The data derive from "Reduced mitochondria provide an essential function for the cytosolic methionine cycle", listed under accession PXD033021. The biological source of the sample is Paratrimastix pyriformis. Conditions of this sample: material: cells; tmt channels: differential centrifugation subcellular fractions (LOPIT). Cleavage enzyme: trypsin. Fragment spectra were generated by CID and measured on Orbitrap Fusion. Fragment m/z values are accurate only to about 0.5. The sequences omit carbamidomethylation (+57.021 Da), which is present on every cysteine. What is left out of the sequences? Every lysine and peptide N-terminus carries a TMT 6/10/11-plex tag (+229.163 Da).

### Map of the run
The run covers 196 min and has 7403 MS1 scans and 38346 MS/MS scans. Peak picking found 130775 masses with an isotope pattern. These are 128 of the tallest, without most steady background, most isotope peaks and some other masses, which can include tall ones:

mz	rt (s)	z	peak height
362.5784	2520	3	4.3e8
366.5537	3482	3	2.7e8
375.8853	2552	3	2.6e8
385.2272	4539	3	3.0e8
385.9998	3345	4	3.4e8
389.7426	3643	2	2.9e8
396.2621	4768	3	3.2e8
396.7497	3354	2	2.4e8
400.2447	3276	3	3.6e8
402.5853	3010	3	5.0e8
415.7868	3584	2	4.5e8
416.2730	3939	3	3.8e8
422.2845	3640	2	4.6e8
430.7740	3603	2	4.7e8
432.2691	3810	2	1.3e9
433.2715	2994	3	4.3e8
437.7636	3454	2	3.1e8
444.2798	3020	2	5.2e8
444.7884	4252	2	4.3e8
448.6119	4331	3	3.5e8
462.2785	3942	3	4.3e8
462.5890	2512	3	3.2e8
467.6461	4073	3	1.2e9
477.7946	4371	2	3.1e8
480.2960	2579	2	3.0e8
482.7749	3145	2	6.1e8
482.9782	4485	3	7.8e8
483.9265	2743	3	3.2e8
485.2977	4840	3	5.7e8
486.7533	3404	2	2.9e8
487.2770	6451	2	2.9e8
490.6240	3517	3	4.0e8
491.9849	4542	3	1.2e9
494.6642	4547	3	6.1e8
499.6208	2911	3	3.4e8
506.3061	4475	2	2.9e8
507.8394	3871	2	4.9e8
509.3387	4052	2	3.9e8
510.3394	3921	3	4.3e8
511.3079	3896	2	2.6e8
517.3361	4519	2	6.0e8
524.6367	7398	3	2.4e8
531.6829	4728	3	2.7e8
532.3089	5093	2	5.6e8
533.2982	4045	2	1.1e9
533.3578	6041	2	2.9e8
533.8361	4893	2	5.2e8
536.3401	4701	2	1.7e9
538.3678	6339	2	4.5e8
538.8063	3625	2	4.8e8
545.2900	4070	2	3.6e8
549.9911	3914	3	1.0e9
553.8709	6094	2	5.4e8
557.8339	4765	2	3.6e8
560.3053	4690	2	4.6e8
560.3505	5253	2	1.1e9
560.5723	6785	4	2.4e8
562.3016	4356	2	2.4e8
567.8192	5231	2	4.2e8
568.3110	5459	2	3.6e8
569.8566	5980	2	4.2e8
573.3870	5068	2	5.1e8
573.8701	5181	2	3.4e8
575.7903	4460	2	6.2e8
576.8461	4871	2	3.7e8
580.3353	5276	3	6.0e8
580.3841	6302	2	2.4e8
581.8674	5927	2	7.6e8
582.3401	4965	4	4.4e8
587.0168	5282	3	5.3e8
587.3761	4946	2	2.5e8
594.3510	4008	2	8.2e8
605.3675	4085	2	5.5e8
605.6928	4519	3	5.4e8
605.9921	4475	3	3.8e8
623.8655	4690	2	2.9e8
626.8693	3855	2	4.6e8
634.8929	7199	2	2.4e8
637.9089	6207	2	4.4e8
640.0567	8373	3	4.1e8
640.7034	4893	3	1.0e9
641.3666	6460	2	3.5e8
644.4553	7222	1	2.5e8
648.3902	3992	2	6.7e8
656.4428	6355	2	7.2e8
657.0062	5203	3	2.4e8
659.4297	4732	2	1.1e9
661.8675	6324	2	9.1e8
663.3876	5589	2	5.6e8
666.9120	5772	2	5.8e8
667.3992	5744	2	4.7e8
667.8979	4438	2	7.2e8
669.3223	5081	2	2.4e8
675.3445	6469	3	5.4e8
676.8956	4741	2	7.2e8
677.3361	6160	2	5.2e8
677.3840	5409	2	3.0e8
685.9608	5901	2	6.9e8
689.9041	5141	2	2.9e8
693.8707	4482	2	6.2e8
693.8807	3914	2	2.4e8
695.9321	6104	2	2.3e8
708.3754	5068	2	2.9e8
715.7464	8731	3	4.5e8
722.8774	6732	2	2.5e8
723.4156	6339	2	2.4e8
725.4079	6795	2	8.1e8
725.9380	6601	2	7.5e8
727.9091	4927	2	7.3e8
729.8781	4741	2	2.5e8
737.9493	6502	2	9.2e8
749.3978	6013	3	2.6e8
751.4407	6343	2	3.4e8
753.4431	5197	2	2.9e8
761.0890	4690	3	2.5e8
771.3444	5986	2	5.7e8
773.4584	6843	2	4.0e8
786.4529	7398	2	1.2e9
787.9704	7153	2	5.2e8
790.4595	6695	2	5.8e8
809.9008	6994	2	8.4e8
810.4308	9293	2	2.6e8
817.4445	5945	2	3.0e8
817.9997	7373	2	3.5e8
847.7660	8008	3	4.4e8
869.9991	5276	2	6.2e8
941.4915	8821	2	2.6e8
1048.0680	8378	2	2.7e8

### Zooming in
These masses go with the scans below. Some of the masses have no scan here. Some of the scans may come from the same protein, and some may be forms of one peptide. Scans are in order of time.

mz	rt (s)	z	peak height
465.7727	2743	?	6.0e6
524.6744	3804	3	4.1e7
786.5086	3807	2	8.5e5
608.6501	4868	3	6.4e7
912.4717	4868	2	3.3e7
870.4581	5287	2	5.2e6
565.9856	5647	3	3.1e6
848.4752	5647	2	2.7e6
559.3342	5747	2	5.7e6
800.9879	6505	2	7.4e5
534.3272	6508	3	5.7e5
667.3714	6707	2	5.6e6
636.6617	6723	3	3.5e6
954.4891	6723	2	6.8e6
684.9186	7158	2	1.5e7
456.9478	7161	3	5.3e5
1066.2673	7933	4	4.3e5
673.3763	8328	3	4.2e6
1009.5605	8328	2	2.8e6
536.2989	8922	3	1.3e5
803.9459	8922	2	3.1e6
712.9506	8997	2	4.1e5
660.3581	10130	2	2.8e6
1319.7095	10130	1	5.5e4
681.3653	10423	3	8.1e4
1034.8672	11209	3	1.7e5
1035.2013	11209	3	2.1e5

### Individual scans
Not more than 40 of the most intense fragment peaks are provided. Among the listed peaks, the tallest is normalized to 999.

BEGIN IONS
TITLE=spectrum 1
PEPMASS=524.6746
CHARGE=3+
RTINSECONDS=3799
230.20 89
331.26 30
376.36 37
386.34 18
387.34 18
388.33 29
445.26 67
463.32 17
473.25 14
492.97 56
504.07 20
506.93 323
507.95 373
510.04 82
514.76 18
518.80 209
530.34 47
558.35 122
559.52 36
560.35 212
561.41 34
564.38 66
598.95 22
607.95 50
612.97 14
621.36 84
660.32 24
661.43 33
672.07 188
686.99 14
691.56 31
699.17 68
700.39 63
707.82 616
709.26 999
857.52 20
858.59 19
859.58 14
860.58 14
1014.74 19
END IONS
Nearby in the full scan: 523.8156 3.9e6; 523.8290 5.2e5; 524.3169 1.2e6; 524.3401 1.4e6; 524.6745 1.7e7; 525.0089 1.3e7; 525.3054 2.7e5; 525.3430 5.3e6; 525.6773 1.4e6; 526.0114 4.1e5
Peptide candidates: {"TNLPKPSK": "99%"}
Source protein: Nucleolar protein 56 (PAPYR_10545, A0ABQ8UBD6)
What each peak is:
b1 331.26
y1 376.36
y2 463.32
b5(2+) 506.93
y5(2+) 507.95
p-18(3+) 518.80
a3 530.34
b3 558.35
b3 M+1 559.52
y3 560.35
y3 M+1 561.41
y6(2+) 564.38
b7(2+) 598.95
y7(2+) 621.36
y5 1014.74

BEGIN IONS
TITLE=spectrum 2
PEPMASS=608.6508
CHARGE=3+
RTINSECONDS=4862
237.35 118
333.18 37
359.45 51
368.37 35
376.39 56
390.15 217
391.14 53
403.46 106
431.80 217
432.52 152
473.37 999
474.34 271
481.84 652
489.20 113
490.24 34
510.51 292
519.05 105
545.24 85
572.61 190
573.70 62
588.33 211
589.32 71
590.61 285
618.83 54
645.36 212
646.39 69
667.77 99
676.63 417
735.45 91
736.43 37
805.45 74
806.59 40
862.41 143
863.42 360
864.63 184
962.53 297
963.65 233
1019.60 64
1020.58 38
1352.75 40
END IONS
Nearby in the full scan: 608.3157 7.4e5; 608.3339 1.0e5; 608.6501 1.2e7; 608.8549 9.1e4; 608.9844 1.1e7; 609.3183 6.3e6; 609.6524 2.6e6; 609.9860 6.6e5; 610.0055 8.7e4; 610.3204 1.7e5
Peptide candidates: {"GEATFQVGCGDPK": "99%"}
Source protein: Nucleolar protein 56 (PAPYR_10545, A0ABQ8UBD6)
What each peak is:
y2(2+) 237.35
b5(2+) 368.37
y1 376.39
y5(2+) 403.46
y6(2+) 431.80
b6(2+) 432.52
y2 473.37
y2 M+1 474.34
b8(2+) 510.51
y8(2+) 545.24
y3 or b4 588.33
b9(2+) 590.61
y4 645.36
y4 M+1 646.39
b11-18(2+) or b11-17(2+) 667.77
b11(2+) 676.63
b5 735.45
b5 M+1 736.43
y5 805.45
y5 M+1 806.59
y6 862.41
b6 863.42
b7 962.53
b7 M+1 963.65
b8 1019.60
b8 M+1 1020.58

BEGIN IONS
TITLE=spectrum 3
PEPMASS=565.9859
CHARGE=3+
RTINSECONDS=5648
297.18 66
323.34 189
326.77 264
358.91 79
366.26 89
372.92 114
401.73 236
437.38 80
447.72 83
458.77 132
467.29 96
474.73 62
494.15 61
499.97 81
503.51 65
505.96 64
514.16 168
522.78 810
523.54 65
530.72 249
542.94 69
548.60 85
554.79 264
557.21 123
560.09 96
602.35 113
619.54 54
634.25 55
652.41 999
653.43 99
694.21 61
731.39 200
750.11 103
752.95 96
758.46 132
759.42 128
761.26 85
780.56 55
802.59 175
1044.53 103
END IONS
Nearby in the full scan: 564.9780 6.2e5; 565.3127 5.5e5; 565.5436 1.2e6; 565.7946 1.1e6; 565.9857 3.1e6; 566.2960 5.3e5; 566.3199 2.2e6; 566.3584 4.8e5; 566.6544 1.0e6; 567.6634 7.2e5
Peptide candidates: {"AAMVEANQPGPLLR": "99%"}
Source protein: Elongation factor 1-alpha 1 (PAPYR_2100, A0ABQ8URP2)
What each peak is:
y6(2+) 326.77
b5(2+) 366.26
b6(2+) 401.73
y8(2+) 447.72
b7(2+) 458.77
b8(2+) 522.78
p-18(3+) 560.09
b4 602.35
y6 652.41
y6 M+1 653.43
b5 731.39
y7 780.56
b8 1044.53

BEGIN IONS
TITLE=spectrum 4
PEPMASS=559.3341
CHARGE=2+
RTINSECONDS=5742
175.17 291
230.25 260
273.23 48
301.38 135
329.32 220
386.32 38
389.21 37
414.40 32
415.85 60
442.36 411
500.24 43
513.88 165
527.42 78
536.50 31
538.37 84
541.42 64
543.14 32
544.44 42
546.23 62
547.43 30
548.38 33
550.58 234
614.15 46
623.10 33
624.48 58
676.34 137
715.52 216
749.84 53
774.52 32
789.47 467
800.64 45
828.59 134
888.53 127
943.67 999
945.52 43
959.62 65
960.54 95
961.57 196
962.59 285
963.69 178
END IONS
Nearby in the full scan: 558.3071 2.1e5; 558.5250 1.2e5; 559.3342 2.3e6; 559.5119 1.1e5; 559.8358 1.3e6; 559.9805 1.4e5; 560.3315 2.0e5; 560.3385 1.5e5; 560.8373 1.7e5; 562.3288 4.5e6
Peptide candidates: {"VIICLDR": "75%", "other": "25%"}
Source protein: VWFA domain-containing protein (PAPYR_6482, A0ABQ8UMG1), if the peptide is right
What each peak is:
y1 175.17
a1 301.38
b1 329.32
a2 414.40
b2 442.36
a3 527.42
y4-17 546.23
y4-17 M+1 547.43
p-18(2+) 550.58
y5 676.34
b4 715.52
y6 789.47
a5 800.64
b5 828.59
b6 943.67

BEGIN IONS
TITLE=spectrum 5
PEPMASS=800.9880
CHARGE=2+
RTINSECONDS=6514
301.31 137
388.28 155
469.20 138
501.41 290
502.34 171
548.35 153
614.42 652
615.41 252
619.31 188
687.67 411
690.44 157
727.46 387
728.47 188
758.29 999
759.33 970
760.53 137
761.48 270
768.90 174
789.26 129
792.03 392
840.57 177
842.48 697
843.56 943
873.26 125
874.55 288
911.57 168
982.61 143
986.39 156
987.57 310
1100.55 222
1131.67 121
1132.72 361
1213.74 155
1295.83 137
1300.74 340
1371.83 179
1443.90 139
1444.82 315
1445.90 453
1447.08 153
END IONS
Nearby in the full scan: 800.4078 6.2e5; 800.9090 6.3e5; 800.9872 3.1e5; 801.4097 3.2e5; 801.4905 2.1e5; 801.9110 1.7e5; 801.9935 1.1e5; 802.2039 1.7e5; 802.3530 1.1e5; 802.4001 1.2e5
Peptide candidates: {"PASEIIAAAATK": "99%"}
Source protein: VWFA domain-containing protein (PAPYR_6482, A0ABQ8UMG1)
What each peak is:
y3 548.35
b4 614.42
b4 M+1 615.41
y4 619.31
y5 690.44
b5 727.46
b5 M+1 728.47
y6 761.48
p-18(2+) 792.03
b6 840.57
y7 874.55
b7 911.57
b8 982.61
y8 987.57

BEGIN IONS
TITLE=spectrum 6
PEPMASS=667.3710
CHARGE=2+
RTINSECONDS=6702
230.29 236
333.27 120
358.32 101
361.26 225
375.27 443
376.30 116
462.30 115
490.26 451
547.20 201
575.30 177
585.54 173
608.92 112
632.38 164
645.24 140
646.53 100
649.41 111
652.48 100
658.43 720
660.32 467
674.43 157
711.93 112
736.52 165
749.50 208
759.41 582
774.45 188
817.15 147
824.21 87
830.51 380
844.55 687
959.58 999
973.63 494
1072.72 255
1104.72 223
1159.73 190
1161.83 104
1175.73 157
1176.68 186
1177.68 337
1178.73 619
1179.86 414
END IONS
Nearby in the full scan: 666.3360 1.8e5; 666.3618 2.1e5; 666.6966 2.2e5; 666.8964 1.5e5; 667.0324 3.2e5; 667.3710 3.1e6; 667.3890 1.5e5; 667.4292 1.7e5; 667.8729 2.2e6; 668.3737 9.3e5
Peptide candidates: {"MEGIVAELSR": "99%"}
Source protein: VWFA domain-containing protein (PAPYR_6482, A0ABQ8UMG1)
What each peak is:
a1 333.27
y3-17 358.32
b1 361.26
y3 375.27
y3 M+1 376.30
a2 462.30
b2 490.26
b3 547.20
y5 575.30
a4 632.38
p-18(2+) 658.43
b4 660.32
y6 674.43
b5 759.41
b6 830.51
y8 844.55
b7 959.58
y9 973.63
b8 1072.72
b9 1159.73

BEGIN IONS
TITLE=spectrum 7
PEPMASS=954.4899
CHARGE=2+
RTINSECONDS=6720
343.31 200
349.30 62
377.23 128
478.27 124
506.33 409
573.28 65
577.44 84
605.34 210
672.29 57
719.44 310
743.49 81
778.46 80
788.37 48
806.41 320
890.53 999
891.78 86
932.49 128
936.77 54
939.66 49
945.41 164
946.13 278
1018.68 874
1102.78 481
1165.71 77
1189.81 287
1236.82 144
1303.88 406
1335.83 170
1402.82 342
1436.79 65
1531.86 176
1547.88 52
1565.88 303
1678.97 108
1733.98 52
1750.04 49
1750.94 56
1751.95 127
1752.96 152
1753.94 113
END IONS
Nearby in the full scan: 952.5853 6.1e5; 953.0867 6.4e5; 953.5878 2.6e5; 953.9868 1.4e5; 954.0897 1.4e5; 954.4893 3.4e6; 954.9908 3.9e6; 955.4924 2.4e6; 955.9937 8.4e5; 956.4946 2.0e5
Peptide candidates: {"FEVNSPDFAVTEPAR": "99%"}
Source protein: VWFA domain-containing protein (PAPYR_6482, A0ABQ8UMG1)
What each peak is:
y3 343.31
a1 349.30
b1 377.23
a2 478.27
b2 506.33
y5 573.28
a3 577.44
b3 605.34
y6 672.29
b4 719.44
y7 743.49
a5 778.46
b5-18 788.37
b5 806.41
y8 890.53
p-18(2+) 945.41
b7 1018.68
y10 1102.78
b8 1165.71
y11 1189.81
b9 1236.82
y12 1303.88
b10 1335.83
y13 1402.82
b11 1436.79
y14 1531.86
b12-18 1547.88
b12 1565.88
b14 1733.98

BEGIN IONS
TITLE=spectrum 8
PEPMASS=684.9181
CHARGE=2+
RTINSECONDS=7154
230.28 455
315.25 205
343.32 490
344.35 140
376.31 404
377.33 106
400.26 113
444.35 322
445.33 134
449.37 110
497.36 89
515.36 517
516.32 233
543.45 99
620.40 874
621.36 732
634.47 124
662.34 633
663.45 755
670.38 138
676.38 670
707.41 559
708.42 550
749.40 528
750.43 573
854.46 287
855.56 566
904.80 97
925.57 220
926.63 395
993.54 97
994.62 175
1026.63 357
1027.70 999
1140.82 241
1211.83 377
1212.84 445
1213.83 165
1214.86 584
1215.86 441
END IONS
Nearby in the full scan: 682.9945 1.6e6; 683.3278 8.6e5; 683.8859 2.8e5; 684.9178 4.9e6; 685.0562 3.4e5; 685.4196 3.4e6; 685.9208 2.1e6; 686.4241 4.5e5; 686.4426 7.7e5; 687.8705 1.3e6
Peptide candidates: {"LTAFSPFK": "99%"}
Source protein: Nucleolar protein 56 (PAPYR_10545, A0ABQ8UBD6)
What each peak is:
a1 315.25
b1 343.32
y1 376.31
y1 M+1 377.33
b2 444.35
b2 M+1 445.33
b3-18 497.36
b3 515.36
b3 M+1 516.32
y3 620.40
a4 634.47
b4 662.34
p-18(2+) 676.38
y4 707.41
b5 749.40
y5 854.46
y6 925.57
b7 993.54
y7 1026.63

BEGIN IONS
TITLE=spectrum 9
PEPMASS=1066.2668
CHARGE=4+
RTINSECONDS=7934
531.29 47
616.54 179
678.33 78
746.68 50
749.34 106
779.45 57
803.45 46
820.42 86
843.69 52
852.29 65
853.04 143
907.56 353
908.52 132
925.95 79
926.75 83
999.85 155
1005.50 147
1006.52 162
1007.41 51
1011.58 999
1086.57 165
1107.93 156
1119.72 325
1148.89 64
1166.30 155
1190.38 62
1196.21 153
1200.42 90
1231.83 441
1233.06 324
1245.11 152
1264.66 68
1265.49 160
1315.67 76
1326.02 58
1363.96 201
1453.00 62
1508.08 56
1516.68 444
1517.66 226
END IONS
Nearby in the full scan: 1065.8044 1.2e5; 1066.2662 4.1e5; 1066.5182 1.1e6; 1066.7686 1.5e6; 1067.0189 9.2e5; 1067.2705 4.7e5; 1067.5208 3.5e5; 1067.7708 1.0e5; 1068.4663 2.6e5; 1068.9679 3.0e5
Peptide candidates: {"HDVVVPEGEYHIVFFTDGQETCNQPGAVSAAFDQLR": "90%"}
Source protein: VWFA domain-containing protein (PAPYR_6482, A0ABQ8UMG1)
What each peak is:
y4 531.29
y12(2+) 616.54
y5 678.33
y6 749.34
b5 779.45
y7 820.42
b13(2+) 852.29
y8 907.56
y8 M+1 908.52
b14(2+) 925.95
b15(2+) 999.85
b7 1005.50
y9 1006.52
y9 M+1 1007.41
b24(3+) 1011.58
y29(3+) or b27(3+) 1086.57
b17(2+) 1107.93
b19(2+) 1200.42
y12 1231.83
b20(2+) 1264.66
b24(2+) 1516.68

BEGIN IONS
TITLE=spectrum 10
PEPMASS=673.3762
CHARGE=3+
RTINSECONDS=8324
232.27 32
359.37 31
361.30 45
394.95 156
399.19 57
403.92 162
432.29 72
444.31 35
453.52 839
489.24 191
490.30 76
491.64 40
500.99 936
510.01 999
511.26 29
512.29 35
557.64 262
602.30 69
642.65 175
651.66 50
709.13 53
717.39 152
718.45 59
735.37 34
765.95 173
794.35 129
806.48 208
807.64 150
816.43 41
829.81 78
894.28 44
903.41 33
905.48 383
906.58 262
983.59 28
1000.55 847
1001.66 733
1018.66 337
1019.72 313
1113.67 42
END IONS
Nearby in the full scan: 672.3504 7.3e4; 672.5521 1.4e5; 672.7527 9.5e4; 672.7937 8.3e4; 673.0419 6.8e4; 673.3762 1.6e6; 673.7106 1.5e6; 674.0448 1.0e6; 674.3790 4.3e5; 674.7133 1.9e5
Peptide candidates: {"FLSGTAVLPSVDLGAEGR": "99%"}
Source protein: VWFA domain-containing protein (PAPYR_6482, A0ABQ8UMG1)
What each peak is:
y2 232.27
y7(2+) 359.37
y3 361.30
b6(2+) 403.92
y4 432.29
b7(2+) 453.52
y5 489.24
y10(2+) 500.99
b8(2+) 510.01
y11(2+) 557.64
y6 602.30
y13(2+) or b11-18(2+) 642.65
b11(2+) 651.66
b12(2+) 709.13
y7 717.39
y7 M+1 718.45
b5 735.37
b14(2+) 794.35
b6 806.48
y8 816.43
b16(2+) 894.28
y9 903.41
b7 905.48
b7 M+1 906.58
y10 1000.55
b8 1018.66
y11 1113.67

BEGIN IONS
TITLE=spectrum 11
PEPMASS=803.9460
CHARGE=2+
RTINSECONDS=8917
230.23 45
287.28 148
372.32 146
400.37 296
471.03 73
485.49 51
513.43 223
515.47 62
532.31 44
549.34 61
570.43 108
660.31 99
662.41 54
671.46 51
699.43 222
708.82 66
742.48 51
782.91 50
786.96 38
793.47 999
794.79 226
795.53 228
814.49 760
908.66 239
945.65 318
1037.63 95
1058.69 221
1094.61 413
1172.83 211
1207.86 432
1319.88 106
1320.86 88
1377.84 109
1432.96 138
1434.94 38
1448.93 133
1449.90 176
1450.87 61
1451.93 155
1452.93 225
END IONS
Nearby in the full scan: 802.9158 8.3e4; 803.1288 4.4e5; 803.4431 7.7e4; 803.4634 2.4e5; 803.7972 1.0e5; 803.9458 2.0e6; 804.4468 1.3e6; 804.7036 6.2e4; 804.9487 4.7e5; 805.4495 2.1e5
Peptide candidates: {"GILGEDMINFLR": "99%"}
Source protein: Nucleolar protein 56 (PAPYR_10545, A0ABQ8UBD6)
What each peak is:
b1 287.28
a2 372.32
b2 400.37
a3 485.49
b3 513.43
y4-17 532.31
y4 549.34
b4 570.43
y5 662.41
a5 671.46
b5 699.43
y6 793.47
p-18(2+) 794.79
b6 814.49
y7 908.66
b7 945.65
y8 1037.63
b8 1058.69
y9 1094.61
b9 1172.83
y10 1207.86
b10 1319.88
b11 1432.96

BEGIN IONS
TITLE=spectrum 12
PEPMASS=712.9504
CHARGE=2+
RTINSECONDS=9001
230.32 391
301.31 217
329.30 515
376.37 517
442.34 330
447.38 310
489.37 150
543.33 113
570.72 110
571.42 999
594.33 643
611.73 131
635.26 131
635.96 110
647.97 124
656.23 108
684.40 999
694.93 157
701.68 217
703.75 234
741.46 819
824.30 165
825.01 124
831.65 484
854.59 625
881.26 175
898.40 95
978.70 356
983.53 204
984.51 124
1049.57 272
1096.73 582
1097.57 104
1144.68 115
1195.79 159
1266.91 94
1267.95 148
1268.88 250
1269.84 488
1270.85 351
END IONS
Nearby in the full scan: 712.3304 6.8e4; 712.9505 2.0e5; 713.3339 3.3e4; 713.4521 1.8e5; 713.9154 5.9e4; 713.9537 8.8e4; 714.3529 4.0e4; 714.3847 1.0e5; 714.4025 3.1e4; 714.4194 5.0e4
Peptide candidates: {"VLEIFFAK": "99%"}
Source protein: Elongation factor 1-alpha 1 (PAPYR_2100, A0ABQ8URP2)
What each peak is:
a1 301.31
b1 329.30
y1 376.37
b2 442.34
y2 447.38
a3 543.33
b3 571.42
y3 594.33
b4 684.40
p-18(2+) 703.75
y4 741.46
b5 831.65
y5 854.59
b6 978.70
y6 983.53
y6 M+1 984.51
b7 1049.57
y7 1096.73
y7 M+1 1097.57

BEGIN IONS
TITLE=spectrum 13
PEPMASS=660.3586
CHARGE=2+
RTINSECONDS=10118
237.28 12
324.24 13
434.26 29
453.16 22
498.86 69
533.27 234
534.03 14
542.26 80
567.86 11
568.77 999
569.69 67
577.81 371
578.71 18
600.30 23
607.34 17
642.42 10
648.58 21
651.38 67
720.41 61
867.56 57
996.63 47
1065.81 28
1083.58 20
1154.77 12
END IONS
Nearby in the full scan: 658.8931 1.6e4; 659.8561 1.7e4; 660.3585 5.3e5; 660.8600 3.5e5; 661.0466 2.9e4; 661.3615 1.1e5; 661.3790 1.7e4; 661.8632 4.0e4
Peptide candidates: {"TYLLFESAF": "90%"}
Source protein: Nucleolar protein 56 (PAPYR_10545, A0ABQ8UBD6)
What each peak is:
y2 237.28
y3 324.24
y4 453.16
y5 600.30
p-18(2+) 651.38
b4 720.41
b5 867.56
b6 996.63
b7-18 1065.81
b7 1083.58
b8 1154.77

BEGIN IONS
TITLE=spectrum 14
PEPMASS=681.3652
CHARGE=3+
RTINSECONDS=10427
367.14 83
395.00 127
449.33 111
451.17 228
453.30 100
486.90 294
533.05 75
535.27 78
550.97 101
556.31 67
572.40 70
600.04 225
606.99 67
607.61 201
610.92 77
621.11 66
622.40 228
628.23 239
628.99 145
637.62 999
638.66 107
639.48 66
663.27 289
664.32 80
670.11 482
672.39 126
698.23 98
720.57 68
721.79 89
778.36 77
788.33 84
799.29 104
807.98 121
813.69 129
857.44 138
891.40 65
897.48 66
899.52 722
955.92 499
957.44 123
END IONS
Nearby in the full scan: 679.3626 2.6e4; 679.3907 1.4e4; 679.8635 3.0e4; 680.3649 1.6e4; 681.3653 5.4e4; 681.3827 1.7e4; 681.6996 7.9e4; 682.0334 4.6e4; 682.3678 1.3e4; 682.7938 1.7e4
Peptide candidates: {"M[Oxidation]PENALAQINDLANGIL": "60%", "other": "40%"}
Source protein: Nucleolar protein 56 (PAPYR_10545, A0ABQ8UBD6), if the peptide is right
What each peak is:
b8(2+) 550.97
b9(2+) 607.61
b11(2+) 721.79
b12(2+) 778.36
b5 788.33
b15(2+) 899.52
b16(2+) 955.92

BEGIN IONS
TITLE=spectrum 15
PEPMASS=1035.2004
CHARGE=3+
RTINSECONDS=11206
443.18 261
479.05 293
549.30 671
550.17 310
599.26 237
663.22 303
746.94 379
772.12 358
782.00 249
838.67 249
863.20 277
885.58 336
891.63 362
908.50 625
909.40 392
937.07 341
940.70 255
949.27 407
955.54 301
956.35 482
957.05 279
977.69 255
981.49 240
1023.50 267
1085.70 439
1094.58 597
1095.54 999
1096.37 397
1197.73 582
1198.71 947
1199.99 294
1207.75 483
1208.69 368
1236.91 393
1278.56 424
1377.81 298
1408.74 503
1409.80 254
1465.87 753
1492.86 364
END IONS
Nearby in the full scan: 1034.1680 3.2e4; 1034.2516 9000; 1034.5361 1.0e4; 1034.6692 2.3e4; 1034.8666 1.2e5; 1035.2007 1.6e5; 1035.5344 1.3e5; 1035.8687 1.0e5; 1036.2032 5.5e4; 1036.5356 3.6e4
Peptide candidates: {"MPENALAQINDLAN[Deamidated]GILGEDMINFLR at M+1": "75%", "MPENALAQINDLANGILGEDMIN[Deamidated]FLR at M+1": "10%", "other": "15%"}
Source protein: Nucleolar protein 56 (PAPYR_10545, A0ABQ8UBD6)
What each peak is under the best match:
b6(2+) 443.18
b7(2+) 479.05
y4 549.30
y4 M+1 550.17
y13(2+) 746.94
b14(2+) 863.20
b6 885.58
y7 908.50
y7 M+1 909.40
y9 1094.58
b9 1197.73
y10 1207.75
y10 M+1 1208.69
y12 1377.81
y13 1492.86

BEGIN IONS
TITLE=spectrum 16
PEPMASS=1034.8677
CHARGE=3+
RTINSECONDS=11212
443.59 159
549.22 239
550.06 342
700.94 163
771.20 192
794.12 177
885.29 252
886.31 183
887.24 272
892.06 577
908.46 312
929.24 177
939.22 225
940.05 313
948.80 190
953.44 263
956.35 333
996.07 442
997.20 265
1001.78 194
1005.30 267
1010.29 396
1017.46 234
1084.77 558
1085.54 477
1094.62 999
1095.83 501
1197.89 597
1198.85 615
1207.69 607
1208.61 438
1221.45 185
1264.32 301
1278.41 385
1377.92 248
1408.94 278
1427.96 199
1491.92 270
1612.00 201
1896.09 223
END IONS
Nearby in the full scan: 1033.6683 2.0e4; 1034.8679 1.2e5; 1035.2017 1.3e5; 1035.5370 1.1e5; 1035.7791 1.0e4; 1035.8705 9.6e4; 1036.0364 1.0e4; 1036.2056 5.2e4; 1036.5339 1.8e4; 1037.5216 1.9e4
Peptide candidates: {"MPENALAQ[Deamidated]INDLANGILGEDMINFLR": "40%", "MPENALAQIN[Deamidated]DLANGILGEDMINFLR": "35%", "MPENALAQINDLAN[Deamidated]GILGEDMINFLR": "5%", "other": "20%"}
These differ only in where the modification sits.
Source protein: Nucleolar protein 56 (PAPYR_10545, A0ABQ8UBD6), if the peptide is right
What each peak is under the best match:
b6(2+) 443.59
y4 549.22
b12(2+) 771.20
b6 885.29
b6 M+1 886.31
y16-18(2+) 887.24
b15(2+) 892.06
y7 908.46
b16(2+) 948.80
y17(2+) 953.44
b7 956.35
b17-18(2+) 996.07
b17(2+) 1005.30
y9 1094.62
b9 1198.85
y10 1207.69
y10 M+1 1208.61
b21(2+) 1221.45
y12 1377.92
b11 1427.96
y13 1491.92
b13 1612.00
b16 1896.09

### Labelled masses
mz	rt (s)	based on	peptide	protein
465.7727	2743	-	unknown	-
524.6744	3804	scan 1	TNLPKPSK	Nucleolar protein 56 (A0ABQ8UBD6)
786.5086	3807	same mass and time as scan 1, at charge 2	TNLPKPSK	Nucleolar protein 56 (A0ABQ8UBD6)
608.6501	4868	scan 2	GEATFQVGCGDPK	Nucleolar protein 56 (A0ABQ8UBD6)
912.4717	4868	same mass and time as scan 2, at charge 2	GEATFQVGCGDPK	Nucleolar protein 56 (A0ABQ8UBD6)
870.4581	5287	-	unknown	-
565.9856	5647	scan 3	AAMVEANQPGPLLR	Elongation factor 1-alpha 1 (A0ABQ8URP2)
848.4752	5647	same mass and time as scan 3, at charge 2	AAMVEANQPGPLLR	Elongation factor 1-alpha 1 (A0ABQ8URP2)
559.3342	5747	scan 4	VIICLDR (uncertain)	VWFA domain-containing protein (A0ABQ8UMG1), if the peptide is right
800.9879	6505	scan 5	PASEIIAAAATK	VWFA domain-containing protein (A0ABQ8UMG1)
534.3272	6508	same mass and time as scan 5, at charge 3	PASEIIAAAATK	VWFA domain-containing protein (A0ABQ8UMG1)
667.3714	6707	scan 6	MEGIVAELSR	VWFA domain-containing protein (A0ABQ8UMG1)
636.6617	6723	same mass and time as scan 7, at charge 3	FEVNSPDFAVTEPAR	VWFA domain-containing protein (A0ABQ8UMG1)
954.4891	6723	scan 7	FEVNSPDFAVTEPAR	VWFA domain-containing protein (A0ABQ8UMG1)
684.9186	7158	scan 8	LTAFSPFK	Nucleolar protein 56 (A0ABQ8UBD6)
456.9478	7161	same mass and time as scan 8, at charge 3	LTAFSPFK	Nucleolar protein 56 (A0ABQ8UBD6)
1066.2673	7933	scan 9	HDVVVPEGEYHIVFFTDGQETCNQPGAVSAAFDQLR	VWFA domain-containing protein (A0ABQ8UMG1)
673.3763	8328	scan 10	FLSGTAVLPSVDLGAEGR	VWFA domain-containing protein (A0ABQ8UMG1)
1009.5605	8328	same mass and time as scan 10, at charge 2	FLSGTAVLPSVDLGAEGR	VWFA domain-containing protein (A0ABQ8UMG1)
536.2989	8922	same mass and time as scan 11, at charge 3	GILGEDMINFLR	Nucleolar protein 56 (A0ABQ8UBD6)
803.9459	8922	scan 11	GILGEDMINFLR	Nucleolar protein 56 (A0ABQ8UBD6)
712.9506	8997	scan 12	VLEIFFAK	Elongation factor 1-alpha 1 (A0ABQ8URP2)
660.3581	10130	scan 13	TYLLFESAF	Nucleolar protein 56 (A0ABQ8UBD6)
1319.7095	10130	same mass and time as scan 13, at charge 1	TYLLFESAF	Nucleolar protein 56 (A0ABQ8UBD6)
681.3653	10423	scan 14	M[Oxidation]PENALAQINDLANGIL (uncertain)	Nucleolar protein 56 (A0ABQ8UBD6), if the peptide is right
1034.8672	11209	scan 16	MPENALAQ[Deamidated]INDLANGILGEDMINFLR (only a guess)	Nucleolar protein 56 (A0ABQ8UBD6), if the peptide is right
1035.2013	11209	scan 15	MPENALAQINDLAN[Deamidated]GILGEDMINFLR at M+1 (uncertain)	Nucleolar protein 56 (A0ABQ8UBD6)

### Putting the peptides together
- Scans 1, 2, 8, 11, 13 and 15: 6 peptides of Nucleolar protein 56 (PAPYR_10545, A0ABQ8UBD6). These scans cover residues 820-828 and 860-914 of its 1322 residues. Scans 14 and 16 may belong here too.
- Scans 3 and 12: 2 peptides of Elongation factor 1-alpha 1 (PAPYR_2100, A0ABQ8URP2). These scans cover residues 293-306 and 606-613 of its 773 residues.
- Scans 5, 6, 7, 9 and 10: 5 peptides of VWFA domain-containing protein (PAPYR_6482, A0ABQ8UMG1). These scans cover residues 32-43, 93-107, 121-156, 224-241 and 288-297 of its 656 residues. Scan 4 may belong here too.